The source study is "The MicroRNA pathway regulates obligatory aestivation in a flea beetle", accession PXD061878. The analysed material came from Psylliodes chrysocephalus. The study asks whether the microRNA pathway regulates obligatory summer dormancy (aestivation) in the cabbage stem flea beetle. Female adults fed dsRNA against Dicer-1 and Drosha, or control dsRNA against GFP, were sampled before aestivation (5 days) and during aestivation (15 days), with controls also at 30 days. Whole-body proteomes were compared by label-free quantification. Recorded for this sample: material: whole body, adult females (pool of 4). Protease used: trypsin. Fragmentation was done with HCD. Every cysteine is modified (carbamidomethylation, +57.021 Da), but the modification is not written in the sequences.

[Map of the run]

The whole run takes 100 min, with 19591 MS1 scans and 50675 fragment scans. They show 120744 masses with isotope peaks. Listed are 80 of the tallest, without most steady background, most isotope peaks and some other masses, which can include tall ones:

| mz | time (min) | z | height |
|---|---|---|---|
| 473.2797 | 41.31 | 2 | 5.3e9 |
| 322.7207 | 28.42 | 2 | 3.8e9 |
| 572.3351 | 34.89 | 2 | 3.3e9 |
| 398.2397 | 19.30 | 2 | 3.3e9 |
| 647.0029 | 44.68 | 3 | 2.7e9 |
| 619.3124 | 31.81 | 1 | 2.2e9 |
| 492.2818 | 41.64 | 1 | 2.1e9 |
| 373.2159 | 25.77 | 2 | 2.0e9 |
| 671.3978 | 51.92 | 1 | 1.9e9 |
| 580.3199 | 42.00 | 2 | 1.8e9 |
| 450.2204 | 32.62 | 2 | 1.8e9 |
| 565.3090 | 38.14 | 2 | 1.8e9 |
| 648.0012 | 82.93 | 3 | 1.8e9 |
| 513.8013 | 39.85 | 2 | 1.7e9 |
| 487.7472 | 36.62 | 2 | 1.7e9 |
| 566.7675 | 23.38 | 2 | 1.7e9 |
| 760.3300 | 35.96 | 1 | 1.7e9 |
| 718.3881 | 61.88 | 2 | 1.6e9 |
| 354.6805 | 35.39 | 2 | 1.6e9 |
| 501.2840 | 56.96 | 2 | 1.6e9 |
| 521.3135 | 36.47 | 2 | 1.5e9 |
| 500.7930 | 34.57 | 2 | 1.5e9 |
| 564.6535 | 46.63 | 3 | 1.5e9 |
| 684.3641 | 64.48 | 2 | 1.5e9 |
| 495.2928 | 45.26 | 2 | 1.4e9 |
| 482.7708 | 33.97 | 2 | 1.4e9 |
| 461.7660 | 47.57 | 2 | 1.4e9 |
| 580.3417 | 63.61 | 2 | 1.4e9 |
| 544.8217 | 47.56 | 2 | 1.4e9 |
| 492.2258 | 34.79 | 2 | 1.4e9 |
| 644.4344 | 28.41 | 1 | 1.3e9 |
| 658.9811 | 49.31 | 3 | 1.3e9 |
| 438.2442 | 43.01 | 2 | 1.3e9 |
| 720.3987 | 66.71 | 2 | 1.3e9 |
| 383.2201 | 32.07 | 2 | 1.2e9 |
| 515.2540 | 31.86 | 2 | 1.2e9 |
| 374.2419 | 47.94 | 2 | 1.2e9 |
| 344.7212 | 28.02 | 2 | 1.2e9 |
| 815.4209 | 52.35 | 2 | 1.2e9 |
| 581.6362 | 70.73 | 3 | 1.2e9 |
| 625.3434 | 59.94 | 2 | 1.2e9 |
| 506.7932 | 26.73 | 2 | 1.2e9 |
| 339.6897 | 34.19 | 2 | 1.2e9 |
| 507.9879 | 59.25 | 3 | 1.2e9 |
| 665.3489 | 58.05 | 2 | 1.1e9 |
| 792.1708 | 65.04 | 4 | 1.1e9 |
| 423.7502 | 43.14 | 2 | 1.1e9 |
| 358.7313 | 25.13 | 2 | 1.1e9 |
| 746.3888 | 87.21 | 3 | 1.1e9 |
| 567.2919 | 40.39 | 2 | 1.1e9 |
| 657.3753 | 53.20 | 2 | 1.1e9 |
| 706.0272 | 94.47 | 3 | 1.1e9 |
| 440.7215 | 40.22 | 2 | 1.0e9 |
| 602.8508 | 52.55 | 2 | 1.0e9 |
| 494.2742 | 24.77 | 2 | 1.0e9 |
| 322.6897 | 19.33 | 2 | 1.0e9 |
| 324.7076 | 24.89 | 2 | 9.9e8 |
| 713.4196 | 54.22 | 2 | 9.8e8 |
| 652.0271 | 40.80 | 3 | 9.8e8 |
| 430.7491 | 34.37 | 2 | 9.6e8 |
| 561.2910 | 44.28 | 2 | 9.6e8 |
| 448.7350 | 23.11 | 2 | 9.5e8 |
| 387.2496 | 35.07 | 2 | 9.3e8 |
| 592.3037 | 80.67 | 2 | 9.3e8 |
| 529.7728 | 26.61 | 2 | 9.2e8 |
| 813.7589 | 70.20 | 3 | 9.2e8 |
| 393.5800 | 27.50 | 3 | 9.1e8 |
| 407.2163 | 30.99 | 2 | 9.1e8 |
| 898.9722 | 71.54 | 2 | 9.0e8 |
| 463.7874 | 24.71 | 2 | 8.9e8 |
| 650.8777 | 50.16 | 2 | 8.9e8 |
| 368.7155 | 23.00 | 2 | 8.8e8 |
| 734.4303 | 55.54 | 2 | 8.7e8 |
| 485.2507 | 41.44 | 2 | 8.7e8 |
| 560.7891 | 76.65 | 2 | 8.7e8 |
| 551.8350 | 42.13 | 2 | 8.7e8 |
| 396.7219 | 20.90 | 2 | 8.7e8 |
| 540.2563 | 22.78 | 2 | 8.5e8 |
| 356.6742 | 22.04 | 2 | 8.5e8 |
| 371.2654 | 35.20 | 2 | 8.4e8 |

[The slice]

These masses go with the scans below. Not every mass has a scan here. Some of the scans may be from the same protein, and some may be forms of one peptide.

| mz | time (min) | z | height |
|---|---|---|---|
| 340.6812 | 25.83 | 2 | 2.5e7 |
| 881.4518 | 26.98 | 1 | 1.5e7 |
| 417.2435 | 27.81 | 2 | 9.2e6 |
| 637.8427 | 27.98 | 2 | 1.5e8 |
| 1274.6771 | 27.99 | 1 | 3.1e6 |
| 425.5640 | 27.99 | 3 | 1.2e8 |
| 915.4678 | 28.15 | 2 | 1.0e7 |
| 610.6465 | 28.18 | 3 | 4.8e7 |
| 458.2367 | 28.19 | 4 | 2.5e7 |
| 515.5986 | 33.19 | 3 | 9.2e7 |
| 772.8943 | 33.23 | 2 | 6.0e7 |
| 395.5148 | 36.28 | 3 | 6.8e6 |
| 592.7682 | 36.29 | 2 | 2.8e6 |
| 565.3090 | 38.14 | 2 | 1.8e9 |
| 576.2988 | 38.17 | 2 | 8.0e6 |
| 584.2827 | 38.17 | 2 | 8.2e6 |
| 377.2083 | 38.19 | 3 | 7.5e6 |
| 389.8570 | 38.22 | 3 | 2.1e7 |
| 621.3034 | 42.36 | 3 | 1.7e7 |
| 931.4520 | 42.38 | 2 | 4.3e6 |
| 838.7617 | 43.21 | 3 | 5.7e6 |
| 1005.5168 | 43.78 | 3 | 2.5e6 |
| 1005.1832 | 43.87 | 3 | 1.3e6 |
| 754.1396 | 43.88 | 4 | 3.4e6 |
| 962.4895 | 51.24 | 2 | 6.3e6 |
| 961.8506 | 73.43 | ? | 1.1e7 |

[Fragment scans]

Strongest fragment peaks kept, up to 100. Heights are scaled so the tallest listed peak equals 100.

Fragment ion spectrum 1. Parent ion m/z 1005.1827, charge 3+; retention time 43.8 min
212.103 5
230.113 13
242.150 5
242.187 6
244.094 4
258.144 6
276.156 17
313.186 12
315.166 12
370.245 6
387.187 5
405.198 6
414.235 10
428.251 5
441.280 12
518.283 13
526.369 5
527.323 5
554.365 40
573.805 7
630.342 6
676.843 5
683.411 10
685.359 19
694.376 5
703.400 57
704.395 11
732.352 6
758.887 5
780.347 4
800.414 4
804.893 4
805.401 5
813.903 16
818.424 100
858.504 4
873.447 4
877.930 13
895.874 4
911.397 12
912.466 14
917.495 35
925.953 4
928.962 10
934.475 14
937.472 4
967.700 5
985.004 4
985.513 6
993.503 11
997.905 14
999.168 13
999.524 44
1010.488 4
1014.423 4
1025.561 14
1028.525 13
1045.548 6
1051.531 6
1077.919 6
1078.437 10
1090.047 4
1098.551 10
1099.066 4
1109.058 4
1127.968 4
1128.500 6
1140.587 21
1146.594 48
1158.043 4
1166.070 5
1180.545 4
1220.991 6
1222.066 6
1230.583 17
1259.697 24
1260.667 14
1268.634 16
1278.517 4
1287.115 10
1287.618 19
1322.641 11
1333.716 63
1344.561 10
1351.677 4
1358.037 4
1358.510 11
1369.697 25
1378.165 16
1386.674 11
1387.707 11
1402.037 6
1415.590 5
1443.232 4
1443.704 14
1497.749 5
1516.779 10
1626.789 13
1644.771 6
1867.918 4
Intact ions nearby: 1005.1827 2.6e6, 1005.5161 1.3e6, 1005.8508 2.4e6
Peaks accounted for:
276.16 y2 +EK
405.20 y3 +E
518.28 y4 +L
703.40 y6 +GK
818.42 y7 +N(deam)
917.50 y8 +V
1045.55 y9 +Q
1146.59 y10 +T
573.81 y10++
1259.70 y11 +L
630.34 y11++
694.38 y12++ +Q
1516.78 y13 +E
758.89 y13++
873.45 y15++ +TQ
937.47 y16++ +Q
1051.53 y18++ +LD
1109.06 y19++ +D
1166.07 y20++ +N
1230.58 y21++ +E
1287.12 y22++ +I
1322.64 y23++ +A
1386.67 y24++ +Q
1443.23 y25++ +I
242.19 b2 +KI
370.25 b3 +Q
441.28 b4 +A
554.37 b5 +I
683.41 b6 +E
912.47 b8 +ND
1025.56 b9 +L
1140.59 b10 +D
1268.63 b11 +Q
1369.70 b12 +T
685.36 b12++
1497.75 b13 +Q
1626.79 b14 +E
813.90 b14++
877.93 b15++ +Q
1867.92 b16 +L
934.48 b16++
985.00 b17++ +T
1098.55 b19++ +QV
258.14 y2-H2O
387.19 y3-H2O
800.41 y7-H2O
1028.53 y9-NH3
928.96 y16-NH3++
1222.07 y21-NH3++
1378.17 y24-NH3++
1351.68 b12-H2O
676.84 b12-NH3++
804.89 b14-H2O++
805.40 b14-NH3++
925.95 b16-NH3++
1090.05 b19-NH3++
526.37 a5
999.17 p-H2O+++
999.52 p-NH3+++
212.10 int(QT-H2O)
230.11 int(QT)
242.15 int(IQ)
244.09 int(EN)
313.19 int(IQA)
414.24 int(N(deam)GKL)
428.25 int(GKLE)
985.51 b17++ M+1
1287.62 y22++ M+1
Candidate sequences:
  KIQAIENDLDQTQEQLTQVN(deam)GKLEEK (99%)

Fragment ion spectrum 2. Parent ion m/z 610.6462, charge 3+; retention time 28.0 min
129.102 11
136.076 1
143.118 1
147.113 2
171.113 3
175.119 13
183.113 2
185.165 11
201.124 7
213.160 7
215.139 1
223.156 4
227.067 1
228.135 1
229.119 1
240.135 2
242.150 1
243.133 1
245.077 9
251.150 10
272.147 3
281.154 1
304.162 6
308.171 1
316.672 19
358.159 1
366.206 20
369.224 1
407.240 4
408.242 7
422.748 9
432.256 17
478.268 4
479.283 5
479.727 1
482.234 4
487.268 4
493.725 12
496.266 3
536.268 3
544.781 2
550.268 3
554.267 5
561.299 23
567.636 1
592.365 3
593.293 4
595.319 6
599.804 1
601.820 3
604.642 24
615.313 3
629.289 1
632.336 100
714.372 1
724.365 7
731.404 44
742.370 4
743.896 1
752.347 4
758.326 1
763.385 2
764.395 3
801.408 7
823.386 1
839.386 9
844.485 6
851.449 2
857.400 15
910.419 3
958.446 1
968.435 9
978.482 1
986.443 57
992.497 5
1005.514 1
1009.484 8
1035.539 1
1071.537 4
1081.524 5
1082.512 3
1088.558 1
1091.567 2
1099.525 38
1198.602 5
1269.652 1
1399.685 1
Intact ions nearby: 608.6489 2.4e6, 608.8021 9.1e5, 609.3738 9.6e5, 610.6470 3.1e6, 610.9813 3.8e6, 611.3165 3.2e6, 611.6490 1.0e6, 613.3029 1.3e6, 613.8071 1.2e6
Peaks accounted for:
175.12 y1 +R
304.16 y2 +E
432.26 y3 +K
561.30 y4 +E
281.15 y4++
632.34 y5 +A
316.67 y5++
731.40 y6 +V
366.21 y6++
844.49 y7 +L
422.75 y7++
487.27 y8++ +E
1088.56 y9 +D
544.78 y9++
743.90 y12++ +RLE
496.27 y12+++
801.41 y13++ +D
567.64 y14+++ +V
229.12 b2 +EV
742.37 b6
857.40 b7 +D
986.44 b8 +E
493.73 b8++
1099.53 b9 +L
550.27 b9++
1198.60 b10 +V
599.80 b10++
272.15 y4-H2O++
615.31 y5-NH3
714.37 y6-NH3
478.27 y8-H2O++
1071.54 y9-NH3
536.27 y9-NH3++
482.23 b4-H2O
595.32 b5-H2O
724.37 b6-H2O
839.39 b7-H2O
968.44 b8-H2O
1081.52 b9-H2O
201.12 a2
958.45 a8
604.64 p-H2O+++
143.12 int(VA-CO)
171.11 int(VA)
215.14 int(LE-CO)
227.07 int(ED-H2O)
243.13 int(LE)
245.08 int(ED)
358.16 int(LED)
Candidate sequences:
  EVDRLEDELVAEKER (99%)
Probably mixed in: IVVSAPETDYK (2+), giving y1 147.11, b2 213.16, y6 752.35, y7 823.39, y8 910.42, y9 1009.48

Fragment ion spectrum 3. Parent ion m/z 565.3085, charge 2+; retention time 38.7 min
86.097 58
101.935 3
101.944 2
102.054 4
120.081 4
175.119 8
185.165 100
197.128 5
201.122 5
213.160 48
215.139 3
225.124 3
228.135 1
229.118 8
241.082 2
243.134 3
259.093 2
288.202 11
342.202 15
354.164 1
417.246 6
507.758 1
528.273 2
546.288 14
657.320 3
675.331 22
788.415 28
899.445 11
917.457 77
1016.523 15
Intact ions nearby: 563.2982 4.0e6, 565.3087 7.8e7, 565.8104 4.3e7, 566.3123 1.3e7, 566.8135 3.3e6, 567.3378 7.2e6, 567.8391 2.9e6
Peaks accounted for:
175.12 y1 +R
288.20 y2 +L
417.25 y3 +E
546.29 y4 +E
675.33 y5 +E
788.42 y6 +L
917.46 y7 +E
1016.52 y8 +V
213.16 b2 +IV
342.20 b3 +E
528.27 y4-H2O
657.32 y5-H2O
899.45 y7-H2O
185.17 a2
201.12 int(VE-CO)
215.14 int(EL-CO)
225.12 int(EL-H2O)
229.12 int(VE)
241.08 int(EE-H2O)
243.13 int(EL)
259.09 int(EE)
86.10 imm L/I
102.05 imm E
Candidate sequences:
  IVELEEELR (99%)

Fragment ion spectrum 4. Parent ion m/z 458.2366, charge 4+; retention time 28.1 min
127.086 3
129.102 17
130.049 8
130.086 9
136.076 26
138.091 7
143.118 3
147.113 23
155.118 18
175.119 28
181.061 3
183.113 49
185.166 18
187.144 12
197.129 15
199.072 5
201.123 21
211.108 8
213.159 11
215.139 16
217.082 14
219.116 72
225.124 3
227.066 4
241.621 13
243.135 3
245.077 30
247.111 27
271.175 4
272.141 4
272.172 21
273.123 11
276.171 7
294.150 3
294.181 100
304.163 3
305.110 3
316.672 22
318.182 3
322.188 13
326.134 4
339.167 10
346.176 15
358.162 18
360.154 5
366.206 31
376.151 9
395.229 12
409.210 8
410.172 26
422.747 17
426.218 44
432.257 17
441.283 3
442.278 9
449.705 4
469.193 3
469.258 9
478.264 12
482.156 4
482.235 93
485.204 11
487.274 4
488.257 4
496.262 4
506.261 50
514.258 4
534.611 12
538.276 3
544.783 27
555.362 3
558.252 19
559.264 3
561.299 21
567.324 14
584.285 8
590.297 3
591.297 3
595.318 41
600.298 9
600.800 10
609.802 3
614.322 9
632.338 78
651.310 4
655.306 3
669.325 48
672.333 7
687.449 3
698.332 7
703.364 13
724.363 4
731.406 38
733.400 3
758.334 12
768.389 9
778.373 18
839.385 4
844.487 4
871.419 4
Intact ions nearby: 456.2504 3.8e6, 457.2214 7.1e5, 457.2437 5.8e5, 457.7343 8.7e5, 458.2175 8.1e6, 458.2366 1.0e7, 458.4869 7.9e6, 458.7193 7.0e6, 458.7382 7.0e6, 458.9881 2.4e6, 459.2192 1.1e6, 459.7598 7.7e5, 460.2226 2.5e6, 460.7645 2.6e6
Same neutral mass as scan 2, in a different charge state and at about the same time. The peaks in common include that scan's y5++, y6, y6++, y7, y7++, y8++, y9++ and y12+++.
Peaks accounted for:
175.12 y1 +R
304.16 y2 +E
432.26 y3 +K
561.30 y4 +E
632.34 y5 +A
316.67 y5++
731.41 y6 +V
366.21 y6++
844.49 y7 +L
422.75 y7++
487.27 y8++ +E
544.78 y9++ +D
496.26 y12+++ +RLE
534.61 y13+++ +D
614.32 y5-H2O
478.26 y8-H2O++
600.30 y10-H2O++
211.11 b2-H2O
326.13 b3-H2O
482.24 b4-H2O
241.62 b4-H2O++
595.32 b5-H2O
724.36 b6-H2O
839.39 b7-H2O
201.12 a2
358.16 int(LED)
514.26 int(DRLE)
600.80 y10-H2O++ M+1
Candidate sequences:
  EVDRLEDELVAEKER (99%)
Probably mixed in: M(ox)VYPDFK (2+), giving y1 147.11, b2 247.11, y2 294.18, y3 409.21, b3 410.17, y4 506.26, y5 669.33, y6 768.39

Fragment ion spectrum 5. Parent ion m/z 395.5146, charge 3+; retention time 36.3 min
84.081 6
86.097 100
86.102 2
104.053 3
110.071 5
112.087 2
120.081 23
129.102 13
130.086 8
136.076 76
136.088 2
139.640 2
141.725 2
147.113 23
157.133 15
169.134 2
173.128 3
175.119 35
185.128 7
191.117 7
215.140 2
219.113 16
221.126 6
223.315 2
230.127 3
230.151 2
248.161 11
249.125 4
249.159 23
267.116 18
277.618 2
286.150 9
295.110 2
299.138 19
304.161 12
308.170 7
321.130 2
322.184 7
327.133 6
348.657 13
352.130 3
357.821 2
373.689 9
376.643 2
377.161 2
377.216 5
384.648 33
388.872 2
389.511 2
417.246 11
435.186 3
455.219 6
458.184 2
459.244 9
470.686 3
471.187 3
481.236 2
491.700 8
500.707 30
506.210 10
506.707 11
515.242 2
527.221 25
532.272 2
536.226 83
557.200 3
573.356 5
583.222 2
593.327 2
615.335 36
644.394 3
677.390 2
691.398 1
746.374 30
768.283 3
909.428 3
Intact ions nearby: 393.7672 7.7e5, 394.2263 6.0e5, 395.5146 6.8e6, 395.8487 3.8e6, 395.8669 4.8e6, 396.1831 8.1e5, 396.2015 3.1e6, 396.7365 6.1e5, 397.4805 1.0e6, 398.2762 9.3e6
Peaks accounted for:
175.12 y1 +R
304.16 y2 +E
417.25 y3 +L
532.27 y4 +D
435.19 y7++ +VE(ca)A
500.71 y8++ +M
536.23 y9++ +A
357.82 y9+++
185.13 b2 +LA
768.28 b7
286.15 y2-H2O
515.24 y4-NH3
491.70 y8-H2O++
527.22 y9-H2O++
157.13 a2
389.51 p-H2O+++
86.10 imm L/I
104.05 imm M
112.09 imm R-NH3
Candidate sequences:
  LAMVEADLER plus a calcium ion in place of two protons (+37.947 Da), site not determined (90%)

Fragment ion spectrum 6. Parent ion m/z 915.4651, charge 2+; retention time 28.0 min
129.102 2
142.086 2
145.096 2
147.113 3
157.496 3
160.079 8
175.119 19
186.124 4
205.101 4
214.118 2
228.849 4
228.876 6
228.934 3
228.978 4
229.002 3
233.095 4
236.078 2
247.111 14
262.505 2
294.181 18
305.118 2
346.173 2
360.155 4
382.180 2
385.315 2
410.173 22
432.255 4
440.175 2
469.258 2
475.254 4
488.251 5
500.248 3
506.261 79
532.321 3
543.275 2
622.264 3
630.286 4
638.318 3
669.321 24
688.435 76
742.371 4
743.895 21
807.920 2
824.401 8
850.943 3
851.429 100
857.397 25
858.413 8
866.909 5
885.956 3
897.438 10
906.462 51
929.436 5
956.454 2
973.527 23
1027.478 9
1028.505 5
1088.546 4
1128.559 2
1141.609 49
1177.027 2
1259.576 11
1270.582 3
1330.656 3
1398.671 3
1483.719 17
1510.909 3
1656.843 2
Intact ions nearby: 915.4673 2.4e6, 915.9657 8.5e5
Same neutral mass as scan 2, in a different charge state and at about the same time. The peaks in common include that scan's b6, b7, y1, y3, y9 and y12++.
Peaks accounted for:
175.12 y1 +R
432.26 y3 +KE
973.53 y8
1088.55 y9 +D
743.90 y12++ +RLE
850.94 y14++ +VD
500.25 b4
742.37 b6 +LE
857.40 b7 +D
1398.67 b12
906.46 p-H2O++
Candidate sequences:
  EVDRLEDELVAEKER (99%)

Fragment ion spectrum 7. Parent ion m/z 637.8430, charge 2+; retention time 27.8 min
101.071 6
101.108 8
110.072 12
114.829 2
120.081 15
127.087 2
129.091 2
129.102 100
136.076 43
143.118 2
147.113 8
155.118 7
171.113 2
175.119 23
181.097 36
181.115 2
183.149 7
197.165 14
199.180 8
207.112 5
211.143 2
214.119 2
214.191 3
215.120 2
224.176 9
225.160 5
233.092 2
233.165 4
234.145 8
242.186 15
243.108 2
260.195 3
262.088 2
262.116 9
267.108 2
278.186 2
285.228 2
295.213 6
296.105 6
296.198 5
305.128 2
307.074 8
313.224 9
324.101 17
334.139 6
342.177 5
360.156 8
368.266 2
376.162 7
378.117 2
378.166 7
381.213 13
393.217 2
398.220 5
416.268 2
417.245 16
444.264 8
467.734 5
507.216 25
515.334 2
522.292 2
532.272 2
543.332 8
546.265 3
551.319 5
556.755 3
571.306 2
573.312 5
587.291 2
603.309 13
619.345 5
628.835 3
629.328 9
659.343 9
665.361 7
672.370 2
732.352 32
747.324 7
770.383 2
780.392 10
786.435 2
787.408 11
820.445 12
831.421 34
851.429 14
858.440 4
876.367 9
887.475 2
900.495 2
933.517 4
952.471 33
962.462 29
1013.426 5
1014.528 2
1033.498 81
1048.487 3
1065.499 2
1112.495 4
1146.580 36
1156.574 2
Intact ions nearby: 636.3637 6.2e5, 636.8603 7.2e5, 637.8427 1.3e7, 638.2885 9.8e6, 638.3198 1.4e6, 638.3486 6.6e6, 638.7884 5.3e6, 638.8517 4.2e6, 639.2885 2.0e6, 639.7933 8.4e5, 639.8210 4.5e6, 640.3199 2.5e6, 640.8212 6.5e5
Compared with scan 5, this peptide measures about 90.15 Da heavier. Recurring here: that scan's y1, y3 and y4. Shifted by that mass: scan 5's b7 to 858.44 (b8 here).
Peaks accounted for:
175.12 y1 +R
417.25 y3 +LE
532.27 y4 +D
603.31 y5 +A
732.35 y6 +E
831.42 y7 +V
962.46 y8 +M
1033.50 y9 +A
1146.58 y10 +L
242.19 b2 +KL
313.22 b3 +A
444.26 b4 +M
543.33 b5 +V
672.37 b6 +E
858.44 b8 +AD
224.18 b2-H2O
225.16 b2-NH3
295.21 b3-H2O
296.20 b3-NH3
101.11 a1
214.19 a2
285.23 a3
416.27 a4
515.33 a5
628.84 p-H2O++
629.33 p-NH3++
360.16 int(MVE)
Candidate sequences:
  KLAMVEADLER (99%)
Probably mixed in: YCTADNGIFSK (2+), giving y1 147.11, y2 234.15, b2 324.10, y3 381.21, y5 551.32, y6 665.36, y7 780.39, y8 851.43, y9 952.47

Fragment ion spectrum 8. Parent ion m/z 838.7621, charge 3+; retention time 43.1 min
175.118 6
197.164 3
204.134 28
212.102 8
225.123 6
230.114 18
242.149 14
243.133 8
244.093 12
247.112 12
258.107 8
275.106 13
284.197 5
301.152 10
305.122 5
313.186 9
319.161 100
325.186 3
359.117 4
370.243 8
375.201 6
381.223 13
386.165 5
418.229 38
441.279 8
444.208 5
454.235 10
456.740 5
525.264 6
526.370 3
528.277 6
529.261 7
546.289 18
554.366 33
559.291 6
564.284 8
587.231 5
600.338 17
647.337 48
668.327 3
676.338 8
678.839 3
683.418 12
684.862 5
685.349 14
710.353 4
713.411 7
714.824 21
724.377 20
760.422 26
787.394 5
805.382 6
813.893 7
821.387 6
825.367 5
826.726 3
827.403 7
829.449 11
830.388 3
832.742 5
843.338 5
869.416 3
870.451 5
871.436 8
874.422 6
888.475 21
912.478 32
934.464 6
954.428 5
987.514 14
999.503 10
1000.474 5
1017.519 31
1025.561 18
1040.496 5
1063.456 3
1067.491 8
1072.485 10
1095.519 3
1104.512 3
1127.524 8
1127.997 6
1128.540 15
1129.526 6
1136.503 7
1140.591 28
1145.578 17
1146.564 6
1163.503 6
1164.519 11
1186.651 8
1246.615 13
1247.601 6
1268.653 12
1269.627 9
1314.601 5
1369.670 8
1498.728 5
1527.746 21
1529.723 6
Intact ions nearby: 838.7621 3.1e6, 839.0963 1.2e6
Compared with scan 1, this peptide measures about 499.26 Da lighter. Recurring here: scan 1's b8, b9, b10, b11, b12, b12++, b14++ and b16++. Shifted by that mass: that scan's y6 to 204.13 (y2 here), y7 to 319.16 (y3 here), y8 to 418.23 (y4 here), y9 to 546.29 (y5 here), y10 to 647.34 (y6 here).
Peaks accounted for:
204.13 y2 +GK
319.16 y3 +N(deam)
418.23 y4 +V
546.29 y5 +Q
647.34 y6 +T
760.42 y7 +L
888.48 y8 +Q
1017.52 y9 +E
1145.58 y10 +Q
1246.62 y11 +T
370.24 b3 +KIQ
441.28 b4 +A
554.37 b5 +I
683.42 b6 +E
912.48 b8 +ND
456.74 b8++
1025.56 b9 +L
1140.59 b10 +D
1268.65 b11 +Q
1369.67 b12 +T
685.35 b12++
813.89 b14++ +QE
934.46 b16++ +QL
301.15 y3-H2O
529.26 y5-NH3
870.45 y8-H2O
871.44 y8-NH3
999.50 y9-H2O
1128.54 y10-NH3
564.28 y10-H2O++
678.84 y12-H2O++
676.34 b12-H2O++
805.38 b14-NH3++
869.42 b15-NH3++
1040.50 b18-NH3++
526.37 a5
832.74 p-H2O+++
212.10 int(QT-H2O)
225.12 int(IE-H2O)
230.11 int(QT)
242.15 int(IQ)
243.13 int(IE)
244.09 int(EN)
258.11 int(QE)
313.19 int(IQA)
359.12 int(END)
386.17 int(QEQ)
444.21 int(TQVN(deam))
Candidate sequences:
  KIQAIENDLDQTQEQLTQVN(deam)GK (99%)

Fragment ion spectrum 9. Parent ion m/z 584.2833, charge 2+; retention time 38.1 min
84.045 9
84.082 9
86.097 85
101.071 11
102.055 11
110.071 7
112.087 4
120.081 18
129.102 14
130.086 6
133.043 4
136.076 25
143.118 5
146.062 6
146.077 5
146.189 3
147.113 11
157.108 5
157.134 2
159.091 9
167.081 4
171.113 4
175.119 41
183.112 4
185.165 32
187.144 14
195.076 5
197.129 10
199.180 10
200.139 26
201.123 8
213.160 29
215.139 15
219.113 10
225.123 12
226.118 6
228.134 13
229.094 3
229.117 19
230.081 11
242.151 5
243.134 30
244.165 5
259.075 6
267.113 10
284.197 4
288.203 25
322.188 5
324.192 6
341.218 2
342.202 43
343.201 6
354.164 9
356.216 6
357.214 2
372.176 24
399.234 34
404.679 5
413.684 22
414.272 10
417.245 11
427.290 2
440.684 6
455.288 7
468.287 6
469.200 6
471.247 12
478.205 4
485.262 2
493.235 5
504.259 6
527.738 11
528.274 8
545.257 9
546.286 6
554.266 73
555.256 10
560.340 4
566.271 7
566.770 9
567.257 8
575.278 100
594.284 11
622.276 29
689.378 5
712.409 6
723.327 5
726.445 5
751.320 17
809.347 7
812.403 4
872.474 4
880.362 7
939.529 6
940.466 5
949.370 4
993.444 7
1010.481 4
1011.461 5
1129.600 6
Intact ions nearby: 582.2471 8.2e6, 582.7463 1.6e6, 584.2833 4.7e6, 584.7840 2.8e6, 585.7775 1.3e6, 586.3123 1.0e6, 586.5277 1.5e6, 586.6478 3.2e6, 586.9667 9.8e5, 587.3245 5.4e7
Against scan 3, the neutral mass is about 37.95 Da heavier. The peaks in common include scan 3's b2, b3, y1, y2, y3 and y4.
Peaks accounted for:
175.12 y1 +R
288.20 y2 +L
417.25 y3 +E
546.29 y4 +E
413.68 y6++ +LE(ca)
478.21 y7++ +E
527.74 y8++ +V
213.16 b2 +IV
342.20 b3 +E
455.29 b4 +L
622.28 b5 +E(ca)
751.32 b6 +E
880.36 b7 +E
993.44 b8 +L
157.11 y1-H2O
399.23 y3-H2O
528.27 y4-H2O
404.68 y6-H2O++
469.20 y7-H2O++
324.19 b3-H2O
185.17 a2
427.29 a4
594.28 a5
723.33 a6
575.28 p-H2O++
201.12 int(VE-CO)
215.14 int(EL-CO)
225.12 int(EL-H2O)
229.12 int(VE)
243.13 int(EL)
354.16 int(EEL-H2O)
372.18 int(EEL)
84.05 imm E-H2O
86.10 imm L/I
102.06 imm E
112.09 imm R-NH3
Candidate sequences:
  IVELEEELR with a calcium ion in place of two protons (+37.947 Da) (unlocalised) (90%)

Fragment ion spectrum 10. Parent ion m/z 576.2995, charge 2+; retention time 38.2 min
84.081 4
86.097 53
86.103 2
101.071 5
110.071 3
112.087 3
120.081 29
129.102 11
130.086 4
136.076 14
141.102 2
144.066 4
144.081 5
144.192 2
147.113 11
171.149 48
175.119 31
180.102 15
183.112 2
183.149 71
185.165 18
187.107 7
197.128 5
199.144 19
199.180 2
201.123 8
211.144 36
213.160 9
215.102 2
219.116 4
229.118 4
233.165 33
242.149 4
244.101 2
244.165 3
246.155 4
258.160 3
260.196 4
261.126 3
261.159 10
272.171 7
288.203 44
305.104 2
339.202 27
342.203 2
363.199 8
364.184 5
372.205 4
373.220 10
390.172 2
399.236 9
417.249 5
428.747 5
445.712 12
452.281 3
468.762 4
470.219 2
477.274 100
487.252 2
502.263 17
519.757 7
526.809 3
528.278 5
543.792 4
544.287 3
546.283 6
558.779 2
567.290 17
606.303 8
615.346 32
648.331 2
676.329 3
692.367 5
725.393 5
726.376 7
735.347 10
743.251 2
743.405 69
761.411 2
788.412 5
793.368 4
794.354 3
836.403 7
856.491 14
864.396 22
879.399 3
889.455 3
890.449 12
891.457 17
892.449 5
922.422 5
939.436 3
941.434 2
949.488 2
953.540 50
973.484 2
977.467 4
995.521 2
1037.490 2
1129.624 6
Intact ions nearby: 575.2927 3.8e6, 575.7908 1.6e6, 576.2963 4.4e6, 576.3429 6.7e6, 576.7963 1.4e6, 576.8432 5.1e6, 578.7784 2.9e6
Against scan 3, this peptide measures about 21.98 Da heavier. Recurring here: that scan's b2, y1, y2, y3, y4 and y6. Moved by the same mass: scan 3's b3 to 364.18, y7 to 939.44.
Peaks accounted for:
175.12 y1 +R
288.20 y2 +L
417.25 y3 +E
546.28 y4 +E
788.41 y6 +LE
939.44 y7 +E(na)
470.22 y7++
519.76 y8++ +V
213.16 b2 +IV
364.18 b3 +E(na)
477.27 b4 +L
606.30 b5 +E
735.35 b6 +E
864.40 b7 +E
977.47 b8 +L
399.24 y3-H2O
528.28 y4-H2O
922.42 y7-NH3
185.17 a2
836.40 a7
949.49 a8
567.29 p-H2O++
86.10 imm L/I
112.09 imm R-NH3
Candidate sequences:
  IVELEEELR with a sodium ion in place of a proton (+21.982 Da); the site is not settled (90%)

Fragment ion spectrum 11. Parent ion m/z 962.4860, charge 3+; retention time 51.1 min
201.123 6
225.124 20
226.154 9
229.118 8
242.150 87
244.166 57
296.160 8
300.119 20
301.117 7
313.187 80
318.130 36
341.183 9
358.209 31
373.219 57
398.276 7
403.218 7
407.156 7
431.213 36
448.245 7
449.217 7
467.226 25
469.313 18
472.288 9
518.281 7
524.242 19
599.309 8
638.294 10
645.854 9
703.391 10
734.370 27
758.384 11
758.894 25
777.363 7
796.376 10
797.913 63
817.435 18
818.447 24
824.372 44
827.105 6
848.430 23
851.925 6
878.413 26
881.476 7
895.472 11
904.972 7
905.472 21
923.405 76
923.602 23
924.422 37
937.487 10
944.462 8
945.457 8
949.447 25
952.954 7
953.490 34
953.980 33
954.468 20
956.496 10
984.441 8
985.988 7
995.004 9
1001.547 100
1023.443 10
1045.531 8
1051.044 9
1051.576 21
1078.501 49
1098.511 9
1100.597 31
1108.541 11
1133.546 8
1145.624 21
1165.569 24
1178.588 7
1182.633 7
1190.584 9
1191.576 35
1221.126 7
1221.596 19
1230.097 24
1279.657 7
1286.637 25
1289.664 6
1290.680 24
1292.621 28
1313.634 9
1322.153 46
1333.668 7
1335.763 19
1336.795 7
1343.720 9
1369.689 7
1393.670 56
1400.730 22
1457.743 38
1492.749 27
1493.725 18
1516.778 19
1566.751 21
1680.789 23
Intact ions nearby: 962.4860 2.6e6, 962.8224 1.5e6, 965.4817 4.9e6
Peaks accounted for:
518.28 y4
703.39 y6 +GK
817.44 y7 +N
1145.62 y10 +TQV
1051.04 y18++
1108.54 y19++ +D
1165.57 y20++ +N
1230.10 y21++ +E
1286.64 y22++ +I
1322.15 y23++ +A
242.15 b2 +IQ
313.19 b3 +A
1369.69 b24++
985.99 y17-NH3++
1221.60 y21-NH3++
1313.63 y23-NH3++
225.12 b2-NH3
296.16 b3-NH3
956.50 p-NH3+++
Candidate sequences:
  IQAIENDLDQTQEQLTQVNGKLEEK selected as M+1 (90%)

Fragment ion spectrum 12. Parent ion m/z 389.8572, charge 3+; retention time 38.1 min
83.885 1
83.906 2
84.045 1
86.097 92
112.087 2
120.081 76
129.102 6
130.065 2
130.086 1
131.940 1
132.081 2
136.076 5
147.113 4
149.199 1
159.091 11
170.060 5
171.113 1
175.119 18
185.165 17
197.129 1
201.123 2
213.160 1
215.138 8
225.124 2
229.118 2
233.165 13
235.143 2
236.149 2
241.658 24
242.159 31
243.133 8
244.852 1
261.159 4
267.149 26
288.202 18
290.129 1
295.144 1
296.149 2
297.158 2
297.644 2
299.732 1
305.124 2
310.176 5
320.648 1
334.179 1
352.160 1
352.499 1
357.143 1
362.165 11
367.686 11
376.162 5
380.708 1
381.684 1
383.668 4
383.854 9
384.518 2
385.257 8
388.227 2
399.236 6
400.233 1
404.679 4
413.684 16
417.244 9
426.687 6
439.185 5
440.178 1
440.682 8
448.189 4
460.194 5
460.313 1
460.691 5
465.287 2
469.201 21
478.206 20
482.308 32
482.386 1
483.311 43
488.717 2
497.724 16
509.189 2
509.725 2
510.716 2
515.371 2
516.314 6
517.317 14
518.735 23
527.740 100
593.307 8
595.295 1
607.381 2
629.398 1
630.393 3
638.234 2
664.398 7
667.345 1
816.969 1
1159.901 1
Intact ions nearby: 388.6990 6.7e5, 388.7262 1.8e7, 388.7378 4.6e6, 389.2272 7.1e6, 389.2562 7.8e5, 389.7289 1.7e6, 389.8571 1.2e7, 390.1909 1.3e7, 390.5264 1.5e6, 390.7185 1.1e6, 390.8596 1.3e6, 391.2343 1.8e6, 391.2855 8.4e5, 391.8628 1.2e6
Same neutral mass as scan 9, at another charge and at about the same time. Shared peaks include scan 9's b2, y1, y2, y3, y6++, y7++ and y8++.
Peaks accounted for:
175.12 y1 +R
288.20 y2 +L
417.24 y3 +E
357.14 y5++ +E(ca)E
413.68 y6++ +L
478.21 y7++ +E
527.74 y8++ +V
352.16 y8+++
213.16 b2 +IV
399.24 y3-H2O
404.68 y6-H2O++
469.20 y7-H2O++
518.74 y8-H2O++
185.17 a2
383.85 p-H2O+++
201.12 int(VE-CO)
215.14 int(EL-CO)
225.12 int(EL-H2O)
229.12 int(VE)
243.13 int(EL)
509.19 int(VELE(ca))
84.05 imm E-H2O
86.10 imm L/I
112.09 imm R-NH3
Candidate sequences:
  IVELEEELR plus a calcium ion in place of two protons (+37.947 Da), site not determined (90%)

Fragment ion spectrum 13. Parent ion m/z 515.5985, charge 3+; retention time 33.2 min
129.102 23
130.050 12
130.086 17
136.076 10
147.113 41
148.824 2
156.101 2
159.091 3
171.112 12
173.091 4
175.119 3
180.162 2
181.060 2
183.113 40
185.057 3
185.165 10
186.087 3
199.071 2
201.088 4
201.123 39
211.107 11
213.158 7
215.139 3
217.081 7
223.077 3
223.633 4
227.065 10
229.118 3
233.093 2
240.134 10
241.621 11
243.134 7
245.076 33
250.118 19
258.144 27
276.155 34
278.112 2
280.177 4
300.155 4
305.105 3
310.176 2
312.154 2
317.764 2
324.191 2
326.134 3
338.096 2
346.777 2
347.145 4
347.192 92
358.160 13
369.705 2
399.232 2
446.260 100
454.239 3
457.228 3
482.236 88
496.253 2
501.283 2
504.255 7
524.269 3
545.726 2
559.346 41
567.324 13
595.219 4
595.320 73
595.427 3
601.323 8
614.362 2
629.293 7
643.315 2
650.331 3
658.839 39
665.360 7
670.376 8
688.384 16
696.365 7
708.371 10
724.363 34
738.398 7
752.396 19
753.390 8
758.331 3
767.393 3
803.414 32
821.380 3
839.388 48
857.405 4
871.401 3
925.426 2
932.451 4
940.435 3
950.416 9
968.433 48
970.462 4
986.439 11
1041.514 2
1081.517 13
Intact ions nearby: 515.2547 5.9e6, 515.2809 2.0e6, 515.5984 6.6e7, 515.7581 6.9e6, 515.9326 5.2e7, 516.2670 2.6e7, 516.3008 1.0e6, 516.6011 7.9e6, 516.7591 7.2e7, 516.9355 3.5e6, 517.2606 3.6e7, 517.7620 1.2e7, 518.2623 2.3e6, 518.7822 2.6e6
Relative to scan 6, the neutral mass is about 285.14 Da lighter. Recurring here: that scan's b7. Moved by the same mass, divided by the ion's charge: that scan's y3 to 147.11 (y1 here), y8 to 688.38 (y6 here), y9 to 803.41 (y7 here), y12++ to 601.32 (y10++ here), y14++ to 708.37 (y12++ here).
Peaks accounted for:
147.11 y1 +K
276.16 y2 +E
347.19 y3 +A
446.26 y4 +V
223.63 y4++
559.35 y5 +L
280.18 y5++
688.38 y6 +E
803.41 y7 +D
932.45 y8 +E
601.32 y10++ +RL
658.84 y11++ +D
708.37 y12++ +V
229.12 b2 +EV
857.41 b7
986.44 b8 +E
129.10 y1-H2O
130.09 y1-NH3
258.14 y2-H2O
670.38 y6-H2O
650.33 y11-NH3++
211.11 b2-H2O
326.13 b3-H2O
482.24 b4-H2O
241.62 b4-H2O++
595.32 b5-H2O
724.36 b6-H2O
839.39 b7-H2O
968.43 b8-H2O
1081.52 b9-H2O
201.12 a2
171.11 int(VA)
173.09 int(AE-CO)
185.17 int(LV-CO)
201.09 int(AE)
213.16 int(LV)
215.14 int(LE-CO)
217.08 int(ED-CO)
227.07 int(ED-H2O)
243.13 int(LE)
245.08 int(ED)
300.16 int(VAE)
358.16 int(LED)
399.23 int(RLE)
457.23 int(DELV)
Candidate sequences:
  EVDRLEDELVAEK (99%)

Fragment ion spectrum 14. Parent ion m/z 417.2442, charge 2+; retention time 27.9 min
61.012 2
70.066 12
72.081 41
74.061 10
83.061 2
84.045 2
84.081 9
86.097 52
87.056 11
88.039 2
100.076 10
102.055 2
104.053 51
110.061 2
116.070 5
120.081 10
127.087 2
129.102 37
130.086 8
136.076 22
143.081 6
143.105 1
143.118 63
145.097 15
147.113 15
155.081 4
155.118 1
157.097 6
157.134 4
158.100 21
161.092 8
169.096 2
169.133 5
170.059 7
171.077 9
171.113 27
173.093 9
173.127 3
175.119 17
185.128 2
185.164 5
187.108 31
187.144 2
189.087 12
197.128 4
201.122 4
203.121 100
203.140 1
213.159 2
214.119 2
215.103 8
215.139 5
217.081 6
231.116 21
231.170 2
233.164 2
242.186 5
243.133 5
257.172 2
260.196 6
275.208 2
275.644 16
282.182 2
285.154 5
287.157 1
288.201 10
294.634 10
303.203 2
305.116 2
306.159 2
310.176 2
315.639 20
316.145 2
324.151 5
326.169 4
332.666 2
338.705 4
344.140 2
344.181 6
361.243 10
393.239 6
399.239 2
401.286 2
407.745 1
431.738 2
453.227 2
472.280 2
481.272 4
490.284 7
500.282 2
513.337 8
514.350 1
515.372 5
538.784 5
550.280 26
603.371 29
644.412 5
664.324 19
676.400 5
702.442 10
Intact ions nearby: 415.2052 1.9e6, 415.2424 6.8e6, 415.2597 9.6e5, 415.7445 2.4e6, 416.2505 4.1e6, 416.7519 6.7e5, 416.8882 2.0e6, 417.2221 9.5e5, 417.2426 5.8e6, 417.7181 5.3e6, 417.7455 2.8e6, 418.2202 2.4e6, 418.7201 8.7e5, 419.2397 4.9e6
Peaks accounted for:
147.11 y1 +K
260.20 y2 +L
361.24 y3 +T
490.28 y4 +E
603.37 y5 +I
702.44 y6 +V
231.12 b2 +MV
129.10 y1-H2O
130.09 y1-NH3
242.19 y2-H2O
472.28 y4-H2O
203.12 a2
326.17 int(IET-H2O)
344.18 int(IET)
72.08 imm V
74.06 imm T
84.05 imm E-H2O
84.08 imm K-NH3
86.10 imm L/I
102.06 imm E
104.05 imm M
Candidate sequences:
  MVIETLK (99%)
Probably mixed in: AVNPFMR (2+), giving b2 171.11, y1 175.12, b3 285.15, y2 306.16, y3 453.23, y4 550.28, y5 664.32

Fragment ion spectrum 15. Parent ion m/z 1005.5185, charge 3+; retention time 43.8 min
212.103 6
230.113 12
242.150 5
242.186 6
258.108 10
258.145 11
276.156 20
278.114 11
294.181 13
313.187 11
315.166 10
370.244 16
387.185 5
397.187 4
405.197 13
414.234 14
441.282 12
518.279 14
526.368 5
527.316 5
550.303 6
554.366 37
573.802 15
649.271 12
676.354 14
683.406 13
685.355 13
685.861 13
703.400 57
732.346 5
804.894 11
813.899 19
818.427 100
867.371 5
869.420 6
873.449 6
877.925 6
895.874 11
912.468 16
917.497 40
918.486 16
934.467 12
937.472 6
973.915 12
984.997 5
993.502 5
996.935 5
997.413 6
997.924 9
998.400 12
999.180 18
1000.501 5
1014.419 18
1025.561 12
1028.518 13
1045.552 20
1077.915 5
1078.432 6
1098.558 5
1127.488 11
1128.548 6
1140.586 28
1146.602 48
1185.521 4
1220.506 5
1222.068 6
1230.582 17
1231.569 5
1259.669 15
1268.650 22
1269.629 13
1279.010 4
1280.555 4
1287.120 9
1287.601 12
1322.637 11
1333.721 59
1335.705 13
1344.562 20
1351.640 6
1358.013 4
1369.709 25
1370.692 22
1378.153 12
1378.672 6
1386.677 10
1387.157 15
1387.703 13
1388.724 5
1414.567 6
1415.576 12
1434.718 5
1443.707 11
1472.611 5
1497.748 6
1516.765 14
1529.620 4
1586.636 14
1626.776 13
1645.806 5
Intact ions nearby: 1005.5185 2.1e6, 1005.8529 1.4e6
Peaks accounted for:
276.16 y2 +EK
405.20 y3 +E
518.28 y4 +L
703.40 y6 +GK
818.43 y7 +N(deam)
917.50 y8 +V
1045.55 y9 +Q
1146.60 y10 +T
573.80 y10++
1259.67 y11 +L
1516.77 y13 +EQ
873.45 y15++ +TQ
937.47 y16++ +Q
1230.58 y21++
1287.12 y22++ +I
1322.64 y23++ +A
1386.68 y24++ +Q
242.19 b2 +KI
370.24 b3 +Q
441.28 b4 +A
554.37 b5 +I
683.41 b6 +E
912.47 b8 +ND
1025.56 b9 +L
1140.59 b10 +D
1268.65 b11 +Q
1369.71 b12 +T
685.36 b12++
1497.75 b13 +Q
1626.78 b14 +E
813.90 b14++
877.93 b15++ +Q
934.47 b16++ +L
985.00 b17++ +T
1098.56 b19++ +QV
258.15 y2-H2O
387.19 y3-H2O
1028.52 y9-NH3
1370.69 y12-NH3
685.86 y12-NH3++
1222.07 y21-NH3++
1378.15 y24-NH3++
1434.72 y25-NH3++
676.35 b12-H2O++
804.89 b14-H2O++
869.42 b15-NH3++
526.37 a5
999.18 p-H2O+++
212.10 int(QT-H2O)
230.11 int(QT)
242.15 int(IQ)
258.11 int(QE)
313.19 int(IQA)
414.23 int(N(deam)GKL)
Candidate sequences:
  KIQAIENDLDQTQEQLTQVN(deam)GKLEEK selected as M+1 (90%)

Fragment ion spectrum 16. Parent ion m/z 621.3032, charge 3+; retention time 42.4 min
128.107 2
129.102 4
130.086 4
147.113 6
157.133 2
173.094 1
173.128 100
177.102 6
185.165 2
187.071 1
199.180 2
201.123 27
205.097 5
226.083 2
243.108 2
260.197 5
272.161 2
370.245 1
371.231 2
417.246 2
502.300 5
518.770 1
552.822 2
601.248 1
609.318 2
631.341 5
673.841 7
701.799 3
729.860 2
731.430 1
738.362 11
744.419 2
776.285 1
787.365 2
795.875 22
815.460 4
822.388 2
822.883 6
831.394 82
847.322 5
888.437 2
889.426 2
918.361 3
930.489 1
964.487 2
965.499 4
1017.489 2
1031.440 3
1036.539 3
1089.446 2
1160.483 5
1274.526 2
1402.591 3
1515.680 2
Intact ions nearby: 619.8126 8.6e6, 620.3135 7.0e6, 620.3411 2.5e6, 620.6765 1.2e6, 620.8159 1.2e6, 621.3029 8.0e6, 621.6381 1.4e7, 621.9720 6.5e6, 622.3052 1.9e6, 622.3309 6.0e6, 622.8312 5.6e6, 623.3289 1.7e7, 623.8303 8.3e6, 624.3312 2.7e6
Peaks accounted for:
147.11 y1 +K
260.20 y2 +L
502.30 y4 +NQ
631.34 y5 +E
744.42 y6 +L
815.46 y7 +A
930.49 y8 +D
609.32 y10++ +RM
673.84 y11++ +E
738.36 y12++ +E
795.88 y13++ +D
831.39 y14++ +A
201.12 b2 +SL
272.16 b3 +A
129.10 y1-H2O
130.09 y1-NH3
370.25 y3-H2O
371.23 y3-NH3
787.37 y13-NH3++
822.39 y14-H2O++
822.88 y14-NH3++
173.13 a2
187.07 int(AD)
243.11 int(NQ)
Candidate sequences:
  SLADEERMDALENQLK (99%)

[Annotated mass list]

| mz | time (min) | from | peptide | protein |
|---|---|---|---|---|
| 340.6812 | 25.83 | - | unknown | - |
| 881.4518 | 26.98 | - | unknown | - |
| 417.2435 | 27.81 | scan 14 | MVIETLK | Prefoldin subunit 2 (A0A9P0D2M0) |
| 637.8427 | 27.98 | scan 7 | KLAMVEADLER | Tropomyosin (A0A9P0GLQ4) |
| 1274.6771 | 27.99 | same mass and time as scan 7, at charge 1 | KLAMVEADLER | Tropomyosin (A0A9P0GLQ4) |
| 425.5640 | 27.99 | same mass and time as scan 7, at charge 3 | KLAMVEADLER | Tropomyosin (A0A9P0GLQ4) |
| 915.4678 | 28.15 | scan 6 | EVDRLEDELVAEKER | Tropomyosin (A0A9P0GLQ4) |
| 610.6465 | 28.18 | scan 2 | EVDRLEDELVAEKER | Tropomyosin (A0A9P0GLQ4) |
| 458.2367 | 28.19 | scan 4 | EVDRLEDELVAEKER | Tropomyosin (A0A9P0GLQ4) |
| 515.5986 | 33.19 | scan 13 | EVDRLEDELVAEK | Tropomyosin (A0A9P0GLQ4) |
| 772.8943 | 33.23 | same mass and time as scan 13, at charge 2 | EVDRLEDELVAEK | Tropomyosin (A0A9P0GLQ4) |
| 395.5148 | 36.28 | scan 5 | LAMVEADLER and a calcium ion in place of two protons (+37.947 Da), position not fixed by the fragments | Tropomyosin (A0A9P0GLQ4) |
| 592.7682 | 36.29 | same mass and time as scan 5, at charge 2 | LAMVEADLER + a calcium ion in place of two protons (+37.947 Da) (site open) | Tropomyosin (A0A9P0GLQ4) |
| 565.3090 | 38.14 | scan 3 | IVELEEELR | Tropomyosin (A0A9P0GLQ4) |
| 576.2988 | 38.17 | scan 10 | IVELEEELR + a sodium ion in place of a proton (+21.982 Da) (site open) | Tropomyosin (A0A9P0GLQ4) |
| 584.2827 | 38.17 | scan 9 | IVELEEELR, carrying a calcium ion in place of two protons (+37.947 Da) at an undetermined site | Tropomyosin (A0A9P0GLQ4) |
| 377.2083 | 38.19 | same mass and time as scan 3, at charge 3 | IVELEEELR | Tropomyosin (A0A9P0GLQ4) |
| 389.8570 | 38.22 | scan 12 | IVELEEELR with a calcium ion in place of two protons (+37.947 Da) (unlocalised) | Tropomyosin (A0A9P0GLQ4) |
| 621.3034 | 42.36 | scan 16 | SLADEERMDALENQLK | Tropomyosin (A0A9P0GLQ4) |
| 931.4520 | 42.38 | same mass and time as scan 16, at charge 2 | SLADEERMDALENQLK | Tropomyosin (A0A9P0GLQ4) |
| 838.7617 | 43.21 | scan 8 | KIQAIENDLDQTQEQLTQVN(deam)GK | Tropomyosin (A0A9P0GLQ4) |
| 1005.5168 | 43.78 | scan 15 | KIQAIENDLDQTQEQLTQVN(deam)GKLEEK selected as M+1 | Tropomyosin (A0A9P0GLQ4) |
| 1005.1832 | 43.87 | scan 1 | KIQAIENDLDQTQEQLTQVN(deam)GKLEEK | Tropomyosin (A0A9P0GLQ4) |
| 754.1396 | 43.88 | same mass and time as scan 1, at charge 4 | KIQAIENDLDQTQEQLTQVN(deam)GKLEEK | Tropomyosin (A0A9P0GLQ4) |
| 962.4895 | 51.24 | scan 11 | IQAIENDLDQTQEQLTQVNGKLEEK selected as M+1 | Tropomyosin (A0A9P0GLQ4) |
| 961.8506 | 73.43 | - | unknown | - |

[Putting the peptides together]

- Scans 1, 2, 3, 4, 5, 6, 7, 8, 9, 10, 11, 12, 13, 15 and 16: 9 peptides of Tropomyosin (PSYICH_LOCUS13789, A0A9P0GLQ4). These scans cover residues 49-74, 134-149, 168-178, 190-198 and 252-266 of its 283 residues.